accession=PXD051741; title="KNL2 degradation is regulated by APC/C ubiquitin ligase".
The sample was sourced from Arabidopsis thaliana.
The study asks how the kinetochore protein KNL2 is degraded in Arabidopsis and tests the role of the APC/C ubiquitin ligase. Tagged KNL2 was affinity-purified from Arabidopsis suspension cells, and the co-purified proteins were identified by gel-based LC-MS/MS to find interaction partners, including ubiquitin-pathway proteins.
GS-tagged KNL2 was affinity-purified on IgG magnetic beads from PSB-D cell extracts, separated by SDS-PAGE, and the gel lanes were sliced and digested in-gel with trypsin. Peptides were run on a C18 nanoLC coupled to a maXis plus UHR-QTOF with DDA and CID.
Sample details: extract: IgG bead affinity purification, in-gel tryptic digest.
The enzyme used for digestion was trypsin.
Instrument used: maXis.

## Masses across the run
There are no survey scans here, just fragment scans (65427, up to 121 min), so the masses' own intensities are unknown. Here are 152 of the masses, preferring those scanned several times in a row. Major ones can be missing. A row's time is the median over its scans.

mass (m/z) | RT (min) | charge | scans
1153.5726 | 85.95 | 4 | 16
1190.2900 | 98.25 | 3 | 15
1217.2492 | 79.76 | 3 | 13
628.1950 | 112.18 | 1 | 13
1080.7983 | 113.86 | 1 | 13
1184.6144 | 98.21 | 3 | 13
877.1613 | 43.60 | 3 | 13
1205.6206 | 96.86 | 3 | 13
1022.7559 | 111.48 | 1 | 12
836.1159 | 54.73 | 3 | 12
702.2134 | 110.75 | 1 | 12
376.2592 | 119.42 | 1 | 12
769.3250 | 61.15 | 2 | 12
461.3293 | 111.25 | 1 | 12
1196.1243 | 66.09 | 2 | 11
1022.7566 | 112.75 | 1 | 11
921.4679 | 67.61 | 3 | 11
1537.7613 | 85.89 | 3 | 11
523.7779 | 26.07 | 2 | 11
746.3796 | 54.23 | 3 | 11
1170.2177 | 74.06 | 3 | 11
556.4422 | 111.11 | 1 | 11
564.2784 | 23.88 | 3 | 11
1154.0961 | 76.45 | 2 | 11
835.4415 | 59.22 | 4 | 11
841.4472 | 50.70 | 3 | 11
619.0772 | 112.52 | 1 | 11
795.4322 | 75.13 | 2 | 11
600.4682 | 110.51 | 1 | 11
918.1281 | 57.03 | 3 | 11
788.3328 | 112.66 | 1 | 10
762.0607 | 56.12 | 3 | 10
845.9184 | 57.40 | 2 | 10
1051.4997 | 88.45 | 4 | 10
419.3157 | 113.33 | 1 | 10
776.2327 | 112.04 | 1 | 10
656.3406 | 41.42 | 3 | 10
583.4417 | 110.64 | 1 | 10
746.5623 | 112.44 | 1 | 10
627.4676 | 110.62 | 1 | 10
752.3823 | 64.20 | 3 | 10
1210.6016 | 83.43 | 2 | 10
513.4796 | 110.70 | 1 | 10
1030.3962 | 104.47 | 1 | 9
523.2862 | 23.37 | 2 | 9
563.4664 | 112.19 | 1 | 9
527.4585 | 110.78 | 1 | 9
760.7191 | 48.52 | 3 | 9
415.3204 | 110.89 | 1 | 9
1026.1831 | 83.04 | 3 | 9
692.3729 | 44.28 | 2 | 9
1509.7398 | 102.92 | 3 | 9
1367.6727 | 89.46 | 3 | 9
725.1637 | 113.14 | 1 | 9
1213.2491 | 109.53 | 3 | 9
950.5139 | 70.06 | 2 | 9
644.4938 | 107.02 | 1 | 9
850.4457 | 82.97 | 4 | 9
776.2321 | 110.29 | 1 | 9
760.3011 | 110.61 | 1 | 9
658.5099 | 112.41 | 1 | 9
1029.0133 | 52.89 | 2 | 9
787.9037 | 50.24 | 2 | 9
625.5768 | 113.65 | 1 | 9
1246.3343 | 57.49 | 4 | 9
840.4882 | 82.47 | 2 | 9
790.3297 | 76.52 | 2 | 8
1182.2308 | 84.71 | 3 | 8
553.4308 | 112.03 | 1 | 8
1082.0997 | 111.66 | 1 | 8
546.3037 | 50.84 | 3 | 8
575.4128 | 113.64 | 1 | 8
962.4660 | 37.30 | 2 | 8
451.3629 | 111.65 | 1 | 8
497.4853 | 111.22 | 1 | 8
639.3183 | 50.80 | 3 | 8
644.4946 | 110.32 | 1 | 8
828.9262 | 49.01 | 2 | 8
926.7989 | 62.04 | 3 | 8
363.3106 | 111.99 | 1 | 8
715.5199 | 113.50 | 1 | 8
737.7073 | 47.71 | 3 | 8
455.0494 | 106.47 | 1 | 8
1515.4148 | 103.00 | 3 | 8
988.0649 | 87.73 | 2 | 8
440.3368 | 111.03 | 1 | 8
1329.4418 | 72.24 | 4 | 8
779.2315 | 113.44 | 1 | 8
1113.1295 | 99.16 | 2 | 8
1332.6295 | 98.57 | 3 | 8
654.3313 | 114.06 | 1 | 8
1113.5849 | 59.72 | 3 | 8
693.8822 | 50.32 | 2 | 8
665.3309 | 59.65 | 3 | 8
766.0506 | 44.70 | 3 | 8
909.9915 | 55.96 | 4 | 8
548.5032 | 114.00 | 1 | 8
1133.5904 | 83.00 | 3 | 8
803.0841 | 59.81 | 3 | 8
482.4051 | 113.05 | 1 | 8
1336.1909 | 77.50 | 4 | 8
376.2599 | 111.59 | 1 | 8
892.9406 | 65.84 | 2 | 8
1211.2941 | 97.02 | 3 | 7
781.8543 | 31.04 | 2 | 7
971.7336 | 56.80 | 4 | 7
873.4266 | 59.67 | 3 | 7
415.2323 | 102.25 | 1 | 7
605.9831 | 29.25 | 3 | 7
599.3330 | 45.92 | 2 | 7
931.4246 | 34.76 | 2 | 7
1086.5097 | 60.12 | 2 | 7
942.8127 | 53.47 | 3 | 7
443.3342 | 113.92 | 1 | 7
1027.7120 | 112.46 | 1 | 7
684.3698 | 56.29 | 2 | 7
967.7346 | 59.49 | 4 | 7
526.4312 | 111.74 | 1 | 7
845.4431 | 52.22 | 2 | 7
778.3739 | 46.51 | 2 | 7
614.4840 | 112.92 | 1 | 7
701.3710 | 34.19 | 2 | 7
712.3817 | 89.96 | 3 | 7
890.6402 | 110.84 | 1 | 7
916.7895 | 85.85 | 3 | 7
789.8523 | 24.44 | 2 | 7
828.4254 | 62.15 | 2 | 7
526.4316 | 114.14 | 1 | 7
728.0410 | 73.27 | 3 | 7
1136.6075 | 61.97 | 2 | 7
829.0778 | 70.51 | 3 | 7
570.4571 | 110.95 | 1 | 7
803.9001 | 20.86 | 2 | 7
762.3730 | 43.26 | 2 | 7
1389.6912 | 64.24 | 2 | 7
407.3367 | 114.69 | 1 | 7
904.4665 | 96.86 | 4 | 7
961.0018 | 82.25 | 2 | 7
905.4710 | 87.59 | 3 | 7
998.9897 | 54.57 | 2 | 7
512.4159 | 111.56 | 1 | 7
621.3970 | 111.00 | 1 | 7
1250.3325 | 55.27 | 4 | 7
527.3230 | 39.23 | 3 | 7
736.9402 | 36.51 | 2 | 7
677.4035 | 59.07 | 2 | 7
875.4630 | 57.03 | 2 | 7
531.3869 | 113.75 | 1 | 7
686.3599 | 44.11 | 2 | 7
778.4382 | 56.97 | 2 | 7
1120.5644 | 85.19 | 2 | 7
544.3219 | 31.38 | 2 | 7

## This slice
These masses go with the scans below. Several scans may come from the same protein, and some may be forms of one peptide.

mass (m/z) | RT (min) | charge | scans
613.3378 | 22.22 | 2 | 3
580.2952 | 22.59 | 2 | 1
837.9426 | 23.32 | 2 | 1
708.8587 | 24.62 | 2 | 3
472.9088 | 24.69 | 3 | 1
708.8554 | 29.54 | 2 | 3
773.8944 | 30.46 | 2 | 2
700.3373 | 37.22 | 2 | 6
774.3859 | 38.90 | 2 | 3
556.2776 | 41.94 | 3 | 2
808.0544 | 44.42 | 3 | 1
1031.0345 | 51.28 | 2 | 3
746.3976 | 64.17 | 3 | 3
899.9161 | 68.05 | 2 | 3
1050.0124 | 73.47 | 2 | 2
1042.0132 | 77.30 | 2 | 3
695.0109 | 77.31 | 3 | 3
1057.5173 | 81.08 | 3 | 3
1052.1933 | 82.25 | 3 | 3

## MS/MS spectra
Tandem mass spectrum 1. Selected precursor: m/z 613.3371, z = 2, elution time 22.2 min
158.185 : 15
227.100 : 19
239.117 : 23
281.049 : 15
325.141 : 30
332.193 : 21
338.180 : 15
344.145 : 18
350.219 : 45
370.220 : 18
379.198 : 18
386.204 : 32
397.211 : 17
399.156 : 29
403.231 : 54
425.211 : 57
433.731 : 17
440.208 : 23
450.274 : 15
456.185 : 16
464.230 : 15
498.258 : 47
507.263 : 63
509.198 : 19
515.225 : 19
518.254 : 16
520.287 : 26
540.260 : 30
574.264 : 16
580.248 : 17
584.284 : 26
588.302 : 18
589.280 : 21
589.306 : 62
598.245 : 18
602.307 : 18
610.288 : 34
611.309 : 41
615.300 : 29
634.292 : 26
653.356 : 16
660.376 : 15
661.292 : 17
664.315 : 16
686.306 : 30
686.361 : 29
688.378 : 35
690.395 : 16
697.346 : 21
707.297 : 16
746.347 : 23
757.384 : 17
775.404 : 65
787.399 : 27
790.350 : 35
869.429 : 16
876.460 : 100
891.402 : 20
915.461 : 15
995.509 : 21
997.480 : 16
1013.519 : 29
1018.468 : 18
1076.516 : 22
Proposed peptides:
1. VIHTSVWAGQK (0.99)
From: Pre-mRNA-processing-splicing factor 8A (PRP8A, Q9SSD2)
Assignments: 332.193 is y3, 403.231 is y4, 589.306 is y5, 688.378 is y6, 775.404 is y7, 876.460 is y8, 1013.519 is y9, 507.263 is y9²⁺, 350.219 is b3, 386.204 is y4-NH3, 995.509 is y9-H2O, 498.258 is y9-H2O²⁺, 520.287 is b5-H2O

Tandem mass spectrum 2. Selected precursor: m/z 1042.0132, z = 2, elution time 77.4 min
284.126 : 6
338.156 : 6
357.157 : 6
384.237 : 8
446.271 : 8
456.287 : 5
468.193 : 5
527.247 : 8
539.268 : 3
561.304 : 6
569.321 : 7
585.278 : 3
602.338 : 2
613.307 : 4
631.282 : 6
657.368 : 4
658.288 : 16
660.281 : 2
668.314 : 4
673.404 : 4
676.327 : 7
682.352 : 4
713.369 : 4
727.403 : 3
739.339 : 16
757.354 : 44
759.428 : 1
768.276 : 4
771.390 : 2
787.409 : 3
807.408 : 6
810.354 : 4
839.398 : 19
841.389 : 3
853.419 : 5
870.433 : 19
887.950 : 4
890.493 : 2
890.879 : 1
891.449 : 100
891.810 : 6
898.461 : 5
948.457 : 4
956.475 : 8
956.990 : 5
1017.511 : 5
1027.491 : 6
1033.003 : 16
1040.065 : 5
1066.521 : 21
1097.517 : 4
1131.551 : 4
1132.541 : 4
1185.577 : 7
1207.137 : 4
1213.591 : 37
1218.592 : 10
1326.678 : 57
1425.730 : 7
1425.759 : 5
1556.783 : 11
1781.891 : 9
Proposed peptides:
1. ATEPQMVLFNIYDDWLK (0.99)
From: Pre-mRNA-processing-splicing factor 8A (PRP8A, Q9SSD2)
Assignments: 446.271 is y3, 561.304 is y4, 676.327 is y5, 839.398 is y6, 1066.521 is y8, 1213.591 is y9, 1326.678 is y10, 1425.730 is y11, 713.369 is y11²⁺, 1556.783 is y12, 1781.891 is y14, 891.449 is y14²⁺, 527.247 is b5, 658.288 is b6, 757.354 is b7, 870.433 is b8, 1017.511 is b9, 1131.551 is b10, 284.126 is b3-H2O, 739.339 is b7-H2O, 853.419 is b8-NH3, 1033.003 is prec-H2O²⁺, 357.157 is int PQM

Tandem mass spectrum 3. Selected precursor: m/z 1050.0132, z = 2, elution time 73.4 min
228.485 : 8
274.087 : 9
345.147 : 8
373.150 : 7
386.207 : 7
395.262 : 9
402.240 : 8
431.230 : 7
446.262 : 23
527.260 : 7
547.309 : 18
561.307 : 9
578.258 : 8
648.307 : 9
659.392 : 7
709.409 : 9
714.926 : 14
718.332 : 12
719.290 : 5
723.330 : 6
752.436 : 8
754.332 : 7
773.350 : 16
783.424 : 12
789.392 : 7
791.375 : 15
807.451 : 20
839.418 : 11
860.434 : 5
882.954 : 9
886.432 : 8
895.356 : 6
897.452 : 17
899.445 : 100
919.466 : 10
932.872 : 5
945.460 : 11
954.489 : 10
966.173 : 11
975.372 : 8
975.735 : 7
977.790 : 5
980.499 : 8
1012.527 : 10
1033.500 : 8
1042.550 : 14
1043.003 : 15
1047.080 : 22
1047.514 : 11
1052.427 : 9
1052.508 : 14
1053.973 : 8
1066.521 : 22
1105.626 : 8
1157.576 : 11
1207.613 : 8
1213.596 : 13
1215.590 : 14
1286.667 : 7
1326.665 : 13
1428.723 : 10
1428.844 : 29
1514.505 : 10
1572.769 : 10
Against scan 2, the neutral mass is about 16.00 Da heavier. Shared peaks include that scan's y4, y8, y9 and y10. Moved by the same mass, divided by the ion's charge: scan 2's b7 to 773.350, b8 to 886.432, b9 to 1033.500, y12 to 1572.769, y14²⁺ to 899.445.
Proposed peptides:
1. ATEPQM[Oxidation]VLFNIYDDWLK (0.90)
From: Pre-mRNA-processing-splicing factor 8A (PRP8A, Q9SSD2)
Assignments: 561.307 is y4, 1066.521 is y8, 1213.596 is y9, 1326.665 is y10, 1572.769 is y12, 899.445 is y14²⁺, 773.350 is b7, 886.432 is b8, 1033.500 is b9

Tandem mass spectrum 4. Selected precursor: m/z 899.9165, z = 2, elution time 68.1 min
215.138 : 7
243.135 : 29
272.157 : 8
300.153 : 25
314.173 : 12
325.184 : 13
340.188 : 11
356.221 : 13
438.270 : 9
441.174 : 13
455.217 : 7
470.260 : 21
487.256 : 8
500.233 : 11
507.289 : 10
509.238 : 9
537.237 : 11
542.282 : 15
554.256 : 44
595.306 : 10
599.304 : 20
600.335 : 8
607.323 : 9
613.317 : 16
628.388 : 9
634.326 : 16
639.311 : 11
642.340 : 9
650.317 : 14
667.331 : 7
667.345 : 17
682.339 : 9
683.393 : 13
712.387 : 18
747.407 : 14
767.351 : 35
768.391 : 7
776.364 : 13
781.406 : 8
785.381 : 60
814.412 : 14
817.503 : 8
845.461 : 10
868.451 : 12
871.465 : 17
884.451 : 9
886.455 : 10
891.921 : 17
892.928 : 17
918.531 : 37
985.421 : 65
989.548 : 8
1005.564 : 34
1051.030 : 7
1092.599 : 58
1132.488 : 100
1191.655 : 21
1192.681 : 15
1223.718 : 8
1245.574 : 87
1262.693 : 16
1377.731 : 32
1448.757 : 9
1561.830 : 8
Proposed peptides:
1. DNPNLLFSMC[Carbamidomethyl]GFEVR (0.99)
From: Pre-mRNA-processing-splicing factor 8A (PRP8A, Q9SSD2) (or a close relative)
Assignments: 607.323 is y5, 767.351 is y6, 985.421 is y8, 1132.488 is y9, 1245.574 is y10, 785.381 is y13²⁺, 441.174 is b4, 554.256 is b5, 667.345 is b6, 814.412 is b7, 537.237 is b5-NH3, 650.317 is b6-NH3, 438.270 is int PNLL

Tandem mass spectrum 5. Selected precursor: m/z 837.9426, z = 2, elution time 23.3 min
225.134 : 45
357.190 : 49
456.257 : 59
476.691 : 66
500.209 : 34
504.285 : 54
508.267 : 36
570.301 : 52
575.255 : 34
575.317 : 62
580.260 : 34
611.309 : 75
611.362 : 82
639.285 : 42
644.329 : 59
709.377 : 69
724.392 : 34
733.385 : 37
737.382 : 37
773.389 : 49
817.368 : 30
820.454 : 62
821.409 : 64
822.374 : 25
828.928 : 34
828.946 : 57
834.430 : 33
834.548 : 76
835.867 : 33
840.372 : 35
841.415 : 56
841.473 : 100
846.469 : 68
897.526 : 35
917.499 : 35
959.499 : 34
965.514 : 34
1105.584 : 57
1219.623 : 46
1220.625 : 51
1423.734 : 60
Proposed peptides:
1. KNNVNTSALTQSEIR (0.99)
From: Pre-mRNA-processing-splicing factor 8A (PRP8A, Q9SSD2)
Assignments: 504.285 is y4, 733.385 is y6, 846.469 is y7, 917.499 is y8, 1105.584 is y10, 1219.623 is y11, 357.190 is b3, 456.257 is b4, 570.301 is b5, 225.134 is b2-H2O, 828.928 is prec-H2O²⁺, 1220.625 is y11 isotope

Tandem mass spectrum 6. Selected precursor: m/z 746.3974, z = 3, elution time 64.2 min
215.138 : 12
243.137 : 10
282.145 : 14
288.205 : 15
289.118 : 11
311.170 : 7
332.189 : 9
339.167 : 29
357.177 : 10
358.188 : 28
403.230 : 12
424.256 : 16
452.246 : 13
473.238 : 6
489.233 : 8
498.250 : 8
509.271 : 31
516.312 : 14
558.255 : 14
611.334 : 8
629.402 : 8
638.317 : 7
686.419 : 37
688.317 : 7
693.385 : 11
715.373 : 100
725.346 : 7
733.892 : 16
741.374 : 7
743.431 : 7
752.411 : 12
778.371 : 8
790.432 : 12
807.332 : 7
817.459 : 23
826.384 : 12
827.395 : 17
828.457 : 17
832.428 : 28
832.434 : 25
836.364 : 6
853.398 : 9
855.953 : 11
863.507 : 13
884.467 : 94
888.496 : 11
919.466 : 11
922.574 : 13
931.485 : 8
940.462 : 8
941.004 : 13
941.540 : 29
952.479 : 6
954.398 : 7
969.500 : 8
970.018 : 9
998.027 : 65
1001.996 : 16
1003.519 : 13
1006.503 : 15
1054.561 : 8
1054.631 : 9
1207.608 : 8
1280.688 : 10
Proposed peptides:
1. EIGGLGMLSMGHILIPQSDLR (0.99)
From: Pre-mRNA-processing-splicing factor 8A (PRP8A, Q9SSD2) (or a close relative)
Assignments: 288.205 is y2, 403.230 is y3, 715.373 is y6, 358.188 is y6²⁺, 828.457 is y7, 941.540 is y8, 1054.631 is y9, 733.892 is y13²⁺, 790.432 is y14²⁺, 855.953 is y15²⁺, 884.467 is y16²⁺, 941.004 is y17²⁺, 998.027 is y19²⁺, 1054.561 is y20²⁺, 243.137 is b2, 357.177 is b4, 473.238 is y4-NH3, 282.145 is b3-H2O, 339.167 is b4-H2O, 452.246 is b5-H2O, 509.271 is b6-H2O, 215.138 is a2

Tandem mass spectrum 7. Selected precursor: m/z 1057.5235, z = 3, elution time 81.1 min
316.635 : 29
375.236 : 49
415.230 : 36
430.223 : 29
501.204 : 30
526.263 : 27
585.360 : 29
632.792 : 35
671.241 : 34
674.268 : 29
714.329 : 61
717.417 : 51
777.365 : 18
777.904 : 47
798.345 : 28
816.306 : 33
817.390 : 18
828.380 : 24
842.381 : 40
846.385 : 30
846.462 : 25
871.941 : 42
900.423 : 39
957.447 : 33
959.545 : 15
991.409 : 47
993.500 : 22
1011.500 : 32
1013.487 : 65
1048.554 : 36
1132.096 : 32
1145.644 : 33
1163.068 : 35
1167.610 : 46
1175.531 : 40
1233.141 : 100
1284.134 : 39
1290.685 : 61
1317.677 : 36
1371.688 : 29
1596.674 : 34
Proposed peptides:
1. IHESVVM[Oxidation]DLC[Carbamidomethyl]QVLDQELDALEIETVQK (0.90)
From: Pre-mRNA-processing-splicing factor 8A (PRP8A, Q9SSD2)
Assignments: 717.417 is y6, 846.462 is y7, 959.545 is y8, 714.329 is b12²⁺, 828.380 is b14²⁺, 1013.487 is b17²⁺, 1163.068 is b20²⁺, 1284.134 is b22²⁺

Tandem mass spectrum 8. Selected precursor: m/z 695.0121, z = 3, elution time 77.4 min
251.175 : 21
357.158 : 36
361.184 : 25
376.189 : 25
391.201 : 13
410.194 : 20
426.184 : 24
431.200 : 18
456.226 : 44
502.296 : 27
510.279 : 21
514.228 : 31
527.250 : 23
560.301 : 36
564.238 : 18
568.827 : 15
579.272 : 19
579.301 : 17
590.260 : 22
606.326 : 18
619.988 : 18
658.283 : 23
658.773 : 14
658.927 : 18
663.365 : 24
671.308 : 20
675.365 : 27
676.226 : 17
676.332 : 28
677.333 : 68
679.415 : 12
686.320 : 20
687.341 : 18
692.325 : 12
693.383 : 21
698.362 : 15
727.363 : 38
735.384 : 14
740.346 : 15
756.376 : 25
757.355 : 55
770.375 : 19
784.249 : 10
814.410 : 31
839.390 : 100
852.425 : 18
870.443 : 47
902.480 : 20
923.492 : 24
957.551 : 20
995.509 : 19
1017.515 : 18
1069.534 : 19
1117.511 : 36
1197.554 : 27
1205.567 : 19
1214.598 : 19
Same neutral mass as scan 2, in a different charge state and at about the same time. Recurring here: scan 2's b5, b6, b7, b8, b9, y5 and y6.
Proposed peptides:
1. ATEPQMVLFNIYDDWLK (0.90)
From: Pre-mRNA-processing-splicing factor 8A (PRP8A, Q9SSD2)
Assignments: 676.332 is y5, 839.390 is y6, 527.250 is b5, 658.283 is b6, 757.355 is b7, 870.443 is b8, 1017.515 is b9, 770.375 is y12-NH3²⁺, 852.425 is b8-H2O, 357.158 is int PQM, 391.201 is int NIY, 456.226 is int PQMV

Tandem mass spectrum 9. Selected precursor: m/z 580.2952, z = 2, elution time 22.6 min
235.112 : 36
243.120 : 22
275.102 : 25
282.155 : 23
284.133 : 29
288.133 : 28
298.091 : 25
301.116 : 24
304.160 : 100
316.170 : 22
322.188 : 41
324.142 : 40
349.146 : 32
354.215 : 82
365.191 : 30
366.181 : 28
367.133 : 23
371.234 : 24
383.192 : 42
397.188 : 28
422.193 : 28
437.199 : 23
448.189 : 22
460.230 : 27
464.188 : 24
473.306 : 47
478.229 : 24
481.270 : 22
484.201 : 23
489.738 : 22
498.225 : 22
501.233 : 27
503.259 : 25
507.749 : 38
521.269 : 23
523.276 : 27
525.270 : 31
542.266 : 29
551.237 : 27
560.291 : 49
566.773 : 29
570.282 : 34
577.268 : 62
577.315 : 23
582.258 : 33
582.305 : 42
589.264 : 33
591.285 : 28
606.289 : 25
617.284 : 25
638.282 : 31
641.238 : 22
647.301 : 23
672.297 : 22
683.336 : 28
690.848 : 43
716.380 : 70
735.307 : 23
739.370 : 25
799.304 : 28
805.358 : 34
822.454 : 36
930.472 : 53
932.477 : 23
Proposed peptides:
1. QTDVGVTHFR (0.99)
From: Pre-mRNA-processing-splicing factor 8A (PRP8A, Q9SSD2)
Assignments: 322.188 is y2, 560.291 is y4, 716.380 is y6, 930.472 is y8, 501.233 is b5, 507.749 is y9-NH3²⁺, 484.201 is b5-NH3, 683.336 is b7-H2O

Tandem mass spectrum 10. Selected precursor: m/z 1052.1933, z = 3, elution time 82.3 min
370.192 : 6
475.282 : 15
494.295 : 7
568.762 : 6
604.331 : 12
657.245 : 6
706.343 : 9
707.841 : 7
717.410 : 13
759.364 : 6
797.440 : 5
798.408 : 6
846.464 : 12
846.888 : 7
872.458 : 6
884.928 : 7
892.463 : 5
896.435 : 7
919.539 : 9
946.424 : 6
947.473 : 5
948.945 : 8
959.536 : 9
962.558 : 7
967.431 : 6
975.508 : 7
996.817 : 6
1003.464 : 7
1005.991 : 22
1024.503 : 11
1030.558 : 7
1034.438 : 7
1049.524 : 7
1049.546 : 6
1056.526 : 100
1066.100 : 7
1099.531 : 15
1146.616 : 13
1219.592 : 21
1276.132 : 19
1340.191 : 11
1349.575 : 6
Compared with scan 7, this peptide measures about 15.99 Da lighter. Shared peaks include that scan's y6, y7 and y8. Moved by the same mass, divided by the ion's charge: scan 7's b12²⁺ to 706.343, b22²⁺ to 1276.132.
Proposed peptides:
1. IHESVVMDLC[Carbamidomethyl]QVLDQELDALEIETVQK (0.90)
From: Pre-mRNA-processing-splicing factor 8A (PRP8A, Q9SSD2)
Assignments: 475.282 is y4, 604.331 is y5, 717.410 is y6, 846.464 is y7, 959.536 is y8, 1030.558 is y9, 872.458 is y15²⁺, 1024.503 is b9, 706.343 is b12²⁺, 948.945 is b16²⁺, 1219.592 is b21²⁺, 1276.132 is b22²⁺

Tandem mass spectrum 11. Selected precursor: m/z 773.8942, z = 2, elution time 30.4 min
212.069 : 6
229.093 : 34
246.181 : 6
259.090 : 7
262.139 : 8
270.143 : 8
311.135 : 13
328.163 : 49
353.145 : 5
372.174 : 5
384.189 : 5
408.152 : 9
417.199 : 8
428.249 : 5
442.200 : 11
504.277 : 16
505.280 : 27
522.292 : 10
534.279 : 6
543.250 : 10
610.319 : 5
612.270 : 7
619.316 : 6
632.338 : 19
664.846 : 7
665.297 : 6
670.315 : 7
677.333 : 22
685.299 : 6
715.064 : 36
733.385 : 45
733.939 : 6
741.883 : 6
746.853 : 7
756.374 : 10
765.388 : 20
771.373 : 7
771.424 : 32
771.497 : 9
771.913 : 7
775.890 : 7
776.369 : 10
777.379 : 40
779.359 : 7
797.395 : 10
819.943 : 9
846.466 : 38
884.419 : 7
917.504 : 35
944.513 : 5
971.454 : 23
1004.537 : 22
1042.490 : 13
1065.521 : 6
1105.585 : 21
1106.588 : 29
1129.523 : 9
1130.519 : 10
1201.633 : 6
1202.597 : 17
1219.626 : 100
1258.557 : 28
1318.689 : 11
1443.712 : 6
Compared with scan 5, this peptide measures about 128.10 Da lighter. The peaks in common include that scan's y4, y6, y7, y8, y10 and y11. Moved by the same mass: scan 5's b3 to 229.093 (b2 here), b4 to 328.163 (b3 here), b5 to 442.200 (b4 here).
Proposed peptides:
1. NNVNTSALTQSEIR (0.99)
From: Pre-mRNA-processing-splicing factor 8A (PRP8A, Q9SSD2)
Assignments: 504.277 is y4, 632.338 is y5, 733.385 is y6, 846.466 is y7, 917.504 is y8, 1004.537 is y9, 1105.585 is y10, 1219.626 is y11, 610.319 is y11²⁺, 1318.689 is y12, 229.093 is b2, 328.163 is b3, 442.200 is b4, 543.250 is b5, 1201.633 is y11-H2O, 1202.597 is y11-NH3, 212.069 is b2-NH3, 311.135 is b3-NH3, 612.270 is b6-H2O, 765.388 is prec-NH3²⁺, 1106.588 is y10 isotope
Further peaks fit a co-eluting peptide: TSVESASSQM[Oxidation]FIDK/2 at m/z 773.36, with 262.139 is y2, 417.199 is b4, 522.292 is y4, 884.419 is y7, 971.454 is y8, 1042.490 is y9, 1129.523 is y10, 1258.557 is y11

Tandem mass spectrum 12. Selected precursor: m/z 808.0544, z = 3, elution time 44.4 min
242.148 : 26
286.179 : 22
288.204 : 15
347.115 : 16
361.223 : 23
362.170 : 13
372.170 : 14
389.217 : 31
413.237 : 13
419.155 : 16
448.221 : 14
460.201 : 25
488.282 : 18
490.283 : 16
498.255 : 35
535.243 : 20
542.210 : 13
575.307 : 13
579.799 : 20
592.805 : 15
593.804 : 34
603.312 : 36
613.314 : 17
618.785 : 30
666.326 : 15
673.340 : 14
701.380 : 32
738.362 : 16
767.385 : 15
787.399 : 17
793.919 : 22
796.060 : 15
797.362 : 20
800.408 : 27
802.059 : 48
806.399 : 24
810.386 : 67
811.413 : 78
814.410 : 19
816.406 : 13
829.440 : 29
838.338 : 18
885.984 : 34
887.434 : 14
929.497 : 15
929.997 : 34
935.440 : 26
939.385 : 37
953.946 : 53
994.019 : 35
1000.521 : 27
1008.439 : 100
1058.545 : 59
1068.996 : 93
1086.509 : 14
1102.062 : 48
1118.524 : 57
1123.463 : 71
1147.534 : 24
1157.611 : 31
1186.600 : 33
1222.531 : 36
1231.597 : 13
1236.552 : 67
Proposed peptides:
1. SVVTEPHHIWPSLTDDQWM[Oxidation]K (0.90)
From: Pre-mRNA-processing-splicing factor 8A (PRP8A, Q9SSD2)
Assignments: 838.338 is y6, 939.385 is y7, 1236.552 is y10, 618.785 is y10²⁺, 953.946 is y15²⁺, 1068.996 is y17²⁺, 1118.524 is y18²⁺, 286.179 is b3, 613.314 is b6, 887.434 is b8, 1000.521 is b9, 1186.600 is b10, 593.804 is b10²⁺, 498.255 is b5-H2O, 802.059 is prec-H2O³⁺

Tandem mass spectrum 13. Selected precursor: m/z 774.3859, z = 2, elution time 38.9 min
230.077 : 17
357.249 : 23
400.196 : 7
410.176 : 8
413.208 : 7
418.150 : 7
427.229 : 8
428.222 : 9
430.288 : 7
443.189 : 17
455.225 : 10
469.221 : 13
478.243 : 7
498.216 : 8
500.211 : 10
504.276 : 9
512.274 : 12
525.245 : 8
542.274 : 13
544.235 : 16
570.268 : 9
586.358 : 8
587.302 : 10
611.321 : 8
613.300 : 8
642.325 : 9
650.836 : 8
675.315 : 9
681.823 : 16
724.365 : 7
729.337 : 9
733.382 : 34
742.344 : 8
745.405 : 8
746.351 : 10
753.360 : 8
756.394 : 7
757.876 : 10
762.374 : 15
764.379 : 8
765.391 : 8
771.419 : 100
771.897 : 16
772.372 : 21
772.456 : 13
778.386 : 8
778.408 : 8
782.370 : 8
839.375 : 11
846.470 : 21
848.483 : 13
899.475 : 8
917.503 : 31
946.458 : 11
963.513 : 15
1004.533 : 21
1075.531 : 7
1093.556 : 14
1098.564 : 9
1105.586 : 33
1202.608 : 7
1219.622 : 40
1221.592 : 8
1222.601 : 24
Relative to scan 11, this peptide measures about 0.98 Da heavier. The peaks in common include that scan's y4, y6, y7, y8, y9, y10 and y11. Shifted by that mass: scan 11's b2 to 230.077, b4 to 443.189, b5 to 544.235.
Proposed peptides:
1. N[Deamidated]NVNTSALTQSEIR (0.50)
2. NN[Deamidated]VNTSALTQSEIR (0.45)
Too few site-determining ions to place the modification firmly.
From: Pre-mRNA-processing-splicing factor 8A (PRP8A, Q9SSD2)
Assignments, taking the likeliest candidate: 504.276 is y4, 733.382 is y6, 846.470 is y7, 917.503 is y8, 1004.533 is y9, 1105.586 is y10, 1219.622 is y11, 230.077 is b2, 443.189 is b4, 544.235 is b5, 1202.608 is y11-NH3

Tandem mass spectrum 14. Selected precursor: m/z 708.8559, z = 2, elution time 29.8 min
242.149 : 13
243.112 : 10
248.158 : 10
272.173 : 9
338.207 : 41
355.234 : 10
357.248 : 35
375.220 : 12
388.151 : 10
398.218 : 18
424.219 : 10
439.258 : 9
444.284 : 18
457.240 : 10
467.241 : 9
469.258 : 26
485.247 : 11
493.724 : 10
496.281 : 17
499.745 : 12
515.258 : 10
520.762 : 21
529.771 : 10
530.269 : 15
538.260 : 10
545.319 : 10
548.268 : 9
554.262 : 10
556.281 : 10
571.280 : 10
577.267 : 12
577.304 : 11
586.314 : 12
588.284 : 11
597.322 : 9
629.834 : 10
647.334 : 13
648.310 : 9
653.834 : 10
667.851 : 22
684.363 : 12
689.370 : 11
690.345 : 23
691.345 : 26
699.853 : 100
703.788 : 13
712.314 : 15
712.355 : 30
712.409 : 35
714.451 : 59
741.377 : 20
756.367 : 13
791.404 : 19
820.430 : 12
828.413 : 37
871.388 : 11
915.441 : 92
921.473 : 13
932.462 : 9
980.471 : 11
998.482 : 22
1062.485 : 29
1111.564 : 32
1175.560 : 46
Proposed peptides:
1. QILM[Oxidation]SSGSTTFTK (0.99)
From: Pre-mRNA-processing-splicing factor 8A (PRP8A, Q9SSD2) (or a close relative)
Assignments: 248.158 is y2, 496.281 is y4, 597.322 is y5, 684.363 is y6, 741.377 is y7, 828.413 is y8, 915.441 is y9, 1062.485 is y10, 1175.560 is y11, 588.284 is y11²⁺, 242.149 is b2, 355.234 is b3, 998.482 is y10-CH4SO, 1111.564 is y11-CH4SO, 556.281 is y11-CH4SO²⁺, 338.207 is b3-NH3, 485.247 is b4-NH3, 699.853 is prec-H2O²⁺

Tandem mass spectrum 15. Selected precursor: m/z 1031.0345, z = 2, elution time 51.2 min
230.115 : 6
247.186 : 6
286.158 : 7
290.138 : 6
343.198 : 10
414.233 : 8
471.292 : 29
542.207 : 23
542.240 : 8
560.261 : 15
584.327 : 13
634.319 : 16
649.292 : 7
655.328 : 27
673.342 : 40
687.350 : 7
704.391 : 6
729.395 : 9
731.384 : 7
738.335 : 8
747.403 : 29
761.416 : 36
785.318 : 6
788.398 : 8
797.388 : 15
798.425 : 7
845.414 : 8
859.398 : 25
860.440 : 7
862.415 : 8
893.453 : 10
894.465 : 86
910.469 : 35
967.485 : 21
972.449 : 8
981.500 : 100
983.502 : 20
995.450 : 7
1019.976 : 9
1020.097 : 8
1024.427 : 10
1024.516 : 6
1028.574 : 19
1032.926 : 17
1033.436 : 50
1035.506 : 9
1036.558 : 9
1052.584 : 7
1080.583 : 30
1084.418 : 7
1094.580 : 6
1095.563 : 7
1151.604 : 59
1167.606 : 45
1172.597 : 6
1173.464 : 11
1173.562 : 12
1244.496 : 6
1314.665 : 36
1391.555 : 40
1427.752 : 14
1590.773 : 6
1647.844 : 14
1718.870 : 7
Proposed peptides:
1. TQIAGYLYGISPPDNPQVK (0.99)
From: Pre-mRNA-processing-splicing factor 8A (PRP8A, Q9SSD2) (or a close relative)
Assignments: 471.292 is y4, 894.465 is y8, 981.500 is y9, 1094.580 is y10, 1151.604 is y11, 1314.665 is y12, 1427.752 is y13, 1647.844 is y15, 1718.870 is y16, 230.115 is b2, 343.198 is b3, 414.233 is b4, 634.319 is b6, 747.403 is b7, 910.469 is b8, 967.485 is b9, 1080.583 is b10, 1167.606 is b11, 1590.773 is b15, 729.395 is b7-H2O, 893.453 is b8-NH3, 649.292 is int PPDNPQ

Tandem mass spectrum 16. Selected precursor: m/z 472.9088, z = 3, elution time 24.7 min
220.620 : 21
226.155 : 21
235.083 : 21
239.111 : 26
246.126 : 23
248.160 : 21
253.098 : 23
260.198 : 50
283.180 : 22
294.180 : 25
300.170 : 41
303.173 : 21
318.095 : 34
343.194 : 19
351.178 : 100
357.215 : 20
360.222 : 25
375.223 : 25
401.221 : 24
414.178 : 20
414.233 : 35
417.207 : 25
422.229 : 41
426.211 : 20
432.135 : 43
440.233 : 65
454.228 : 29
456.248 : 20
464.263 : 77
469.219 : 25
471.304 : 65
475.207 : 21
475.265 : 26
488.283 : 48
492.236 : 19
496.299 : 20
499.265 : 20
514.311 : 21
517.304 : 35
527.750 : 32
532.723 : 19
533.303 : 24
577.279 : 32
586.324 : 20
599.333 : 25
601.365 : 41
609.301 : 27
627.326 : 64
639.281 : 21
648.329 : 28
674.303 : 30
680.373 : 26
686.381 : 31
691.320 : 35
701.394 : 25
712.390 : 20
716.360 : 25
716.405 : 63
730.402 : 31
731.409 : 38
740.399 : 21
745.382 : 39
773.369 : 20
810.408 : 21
Proposed peptides:
1. VNHIYVNSDDIK (0.99)
From: Pre-mRNA-processing-splicing factor 8A (PRP8A, Q9SSD2) (or a close relative)
Assignments: 260.198 is y2, 375.223 is y3, 577.279 is y5, 691.320 is y6, 351.178 is b3, 464.263 is b4, 627.326 is b5, 357.215 is y3-H2O, 674.303 is y6-NH3, 773.369 is y7-NH3, 599.333 is a5, 318.095 is int SDD, 432.135 is int NSDD

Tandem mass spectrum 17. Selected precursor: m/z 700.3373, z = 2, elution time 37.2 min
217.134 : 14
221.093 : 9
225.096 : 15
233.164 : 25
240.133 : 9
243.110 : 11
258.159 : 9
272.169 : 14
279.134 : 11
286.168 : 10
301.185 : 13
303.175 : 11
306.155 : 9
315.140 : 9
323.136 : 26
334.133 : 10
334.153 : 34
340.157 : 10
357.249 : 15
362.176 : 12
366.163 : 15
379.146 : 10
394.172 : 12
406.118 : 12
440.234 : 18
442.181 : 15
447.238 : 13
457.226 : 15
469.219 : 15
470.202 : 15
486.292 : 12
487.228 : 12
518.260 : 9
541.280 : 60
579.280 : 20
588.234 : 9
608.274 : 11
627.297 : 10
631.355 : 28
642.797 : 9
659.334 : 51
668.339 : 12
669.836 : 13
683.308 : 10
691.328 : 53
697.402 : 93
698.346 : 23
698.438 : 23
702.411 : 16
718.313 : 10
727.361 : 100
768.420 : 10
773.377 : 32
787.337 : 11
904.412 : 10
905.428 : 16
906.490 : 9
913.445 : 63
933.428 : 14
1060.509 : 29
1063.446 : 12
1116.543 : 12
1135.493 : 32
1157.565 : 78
Proposed peptides:
1. QNPFWWTHQR (0.99)
From: Pre-mRNA-processing-splicing factor 8A (PRP8A, Q9SSD2) (or a close relative)
Assignments: 303.175 is y2, 440.234 is y3, 541.280 is y4, 727.361 is y5, 913.445 is y6, 457.226 is y6²⁺, 1060.509 is y7, 1157.565 is y8, 579.280 is y8²⁺, 243.110 is b2, 340.157 is b3, 487.228 is b4, 627.297 is y9-H2O²⁺, 225.096 is b2-H2O, 323.136 is b3-NH3, 469.219 is b4-H2O, 470.202 is b4-NH3, 691.328 is prec-H2O²⁺, 334.153 is int FW

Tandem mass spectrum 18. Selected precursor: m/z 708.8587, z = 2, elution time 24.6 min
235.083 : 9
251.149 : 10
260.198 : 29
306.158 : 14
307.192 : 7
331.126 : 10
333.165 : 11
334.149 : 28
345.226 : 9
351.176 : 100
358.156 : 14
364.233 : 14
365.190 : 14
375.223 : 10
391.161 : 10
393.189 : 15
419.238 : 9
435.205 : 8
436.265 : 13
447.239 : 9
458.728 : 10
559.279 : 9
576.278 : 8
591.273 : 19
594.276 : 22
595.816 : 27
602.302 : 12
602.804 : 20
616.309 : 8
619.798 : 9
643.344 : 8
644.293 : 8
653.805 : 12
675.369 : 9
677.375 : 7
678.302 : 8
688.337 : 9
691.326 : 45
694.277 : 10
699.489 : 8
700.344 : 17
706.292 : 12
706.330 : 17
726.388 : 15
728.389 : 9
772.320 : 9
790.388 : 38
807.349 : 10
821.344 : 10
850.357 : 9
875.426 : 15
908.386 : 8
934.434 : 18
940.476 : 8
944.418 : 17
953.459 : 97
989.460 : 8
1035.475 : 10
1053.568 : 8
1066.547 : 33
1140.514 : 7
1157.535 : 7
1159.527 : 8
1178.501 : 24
Same neutral mass as scan 16, in a different charge state and at about the same time. Shared peaks include scan 16's b3, y2, y3 and y6.
Proposed peptides:
1. VNHIYVNSDDIK (0.99)
From: Pre-mRNA-processing-splicing factor 8A (PRP8A, Q9SSD2) (or a close relative)
Assignments: 260.198 is y2, 375.223 is y3, 691.326 is y6, 790.388 is y7, 953.459 is y8, 1066.547 is y9, 602.302 is y10²⁺, 351.176 is b3, 726.388 is b6, 1157.535 is b10, 559.279 is y5-H2O, 333.165 is b3-H2O, 334.149 is b3-NH3, 447.239 is b4-NH3, 1140.514 is b10-NH3, 700.344 is prec-NH3²⁺, 251.149 is int HI, 365.190 is int NHI

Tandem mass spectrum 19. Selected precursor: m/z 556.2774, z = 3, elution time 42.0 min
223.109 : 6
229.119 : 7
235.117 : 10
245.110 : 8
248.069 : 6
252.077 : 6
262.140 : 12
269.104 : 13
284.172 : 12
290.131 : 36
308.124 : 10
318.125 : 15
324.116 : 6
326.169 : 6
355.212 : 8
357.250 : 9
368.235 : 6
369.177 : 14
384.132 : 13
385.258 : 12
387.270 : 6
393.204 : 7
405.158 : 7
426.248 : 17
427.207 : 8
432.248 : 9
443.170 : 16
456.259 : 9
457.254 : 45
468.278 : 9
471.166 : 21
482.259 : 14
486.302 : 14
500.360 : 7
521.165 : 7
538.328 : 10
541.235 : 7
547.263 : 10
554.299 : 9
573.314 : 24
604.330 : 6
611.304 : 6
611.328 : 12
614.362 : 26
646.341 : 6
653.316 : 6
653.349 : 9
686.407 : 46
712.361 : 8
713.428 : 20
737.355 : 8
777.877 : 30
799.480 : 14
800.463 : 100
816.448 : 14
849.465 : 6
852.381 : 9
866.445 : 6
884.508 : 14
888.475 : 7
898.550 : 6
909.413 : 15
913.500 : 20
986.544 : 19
Proposed peptides:
1. MNSSC[Carbamidomethyl]ADVLLFAAHK via the M+3 peak (0.85)
2. none of these (0.15)
From: Pre-mRNA-processing-splicing factor 8A (PRP8A, Q9SSD2) (or a close relative)
Assignments: 284.172 is y2, 355.212 is y3, 426.248 is y4, 573.314 is y5, 686.407 is y6, 799.480 is y7, 898.550 is y8

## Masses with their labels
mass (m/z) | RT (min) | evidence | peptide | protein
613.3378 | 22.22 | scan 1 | VIHTSVWAGQK | PRP8A
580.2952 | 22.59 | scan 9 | QTDVGVTHFR | PRP8A
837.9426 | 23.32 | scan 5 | KNNVNTSALTQSEIR | PRP8A
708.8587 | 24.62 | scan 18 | VNHIYVNSDDIK | PRP8A (or a close relative)
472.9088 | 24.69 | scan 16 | VNHIYVNSDDIK | PRP8A (or a close relative)
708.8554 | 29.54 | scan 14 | QILM[Oxidation]SSGSTTFTK | PRP8A (or a close relative)
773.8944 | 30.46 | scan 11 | NNVNTSALTQSEIR | PRP8A
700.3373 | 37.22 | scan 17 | QNPFWWTHQR | PRP8A (or a close relative)
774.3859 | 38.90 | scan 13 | N[Deamidated]NVNTSALTQSEIR (site uncertain) | PRP8A
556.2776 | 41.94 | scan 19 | MNSSC[Carbamidomethyl]ADVLLFAAHK via the M+3 peak | PRP8A (or a close relative)
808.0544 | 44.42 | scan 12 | SVVTEPHHIWPSLTDDQWM[Oxidation]K | PRP8A
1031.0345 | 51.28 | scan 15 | TQIAGYLYGISPPDNPQVK | PRP8A (or a close relative)
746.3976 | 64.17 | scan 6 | EIGGLGMLSMGHILIPQSDLR | PRP8A (or a close relative)
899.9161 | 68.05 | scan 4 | DNPNLLFSMC[Carbamidomethyl]GFEVR | PRP8A (or a close relative)
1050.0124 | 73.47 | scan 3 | ATEPQM[Oxidation]VLFNIYDDWLK | PRP8A
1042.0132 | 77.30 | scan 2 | ATEPQMVLFNIYDDWLK | PRP8A
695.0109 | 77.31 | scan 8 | ATEPQMVLFNIYDDWLK | PRP8A
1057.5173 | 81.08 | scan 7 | IHESVVM[Oxidation]DLC[Carbamidomethyl]QVLDQELDALEIETVQK | PRP8A
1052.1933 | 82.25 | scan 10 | IHESVVMDLC[Carbamidomethyl]QVLDQELDALEIETVQK | PRP8A

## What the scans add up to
- Scans 1, 2, 3, 4, 5, 6, 7, 8, 9, 10, 11, 12, 13, 14, 15, 16, 17, 18 and 19: 14 peptides of Pre-mRNA-processing-splicing factor 8A (PRP8A, Q9SSD2). These scans cover residues 1204-1218, 1270-1282, 1345-1365, 1369-1378, 1474-1483, 1609-1635, 1646-1660, 1845-1855, 1933-1949, 1983-2002, 2018-2032, 2111-2122 and 2146-2164 of its 2359 residues. 7 of the peptides could also come from a close relative.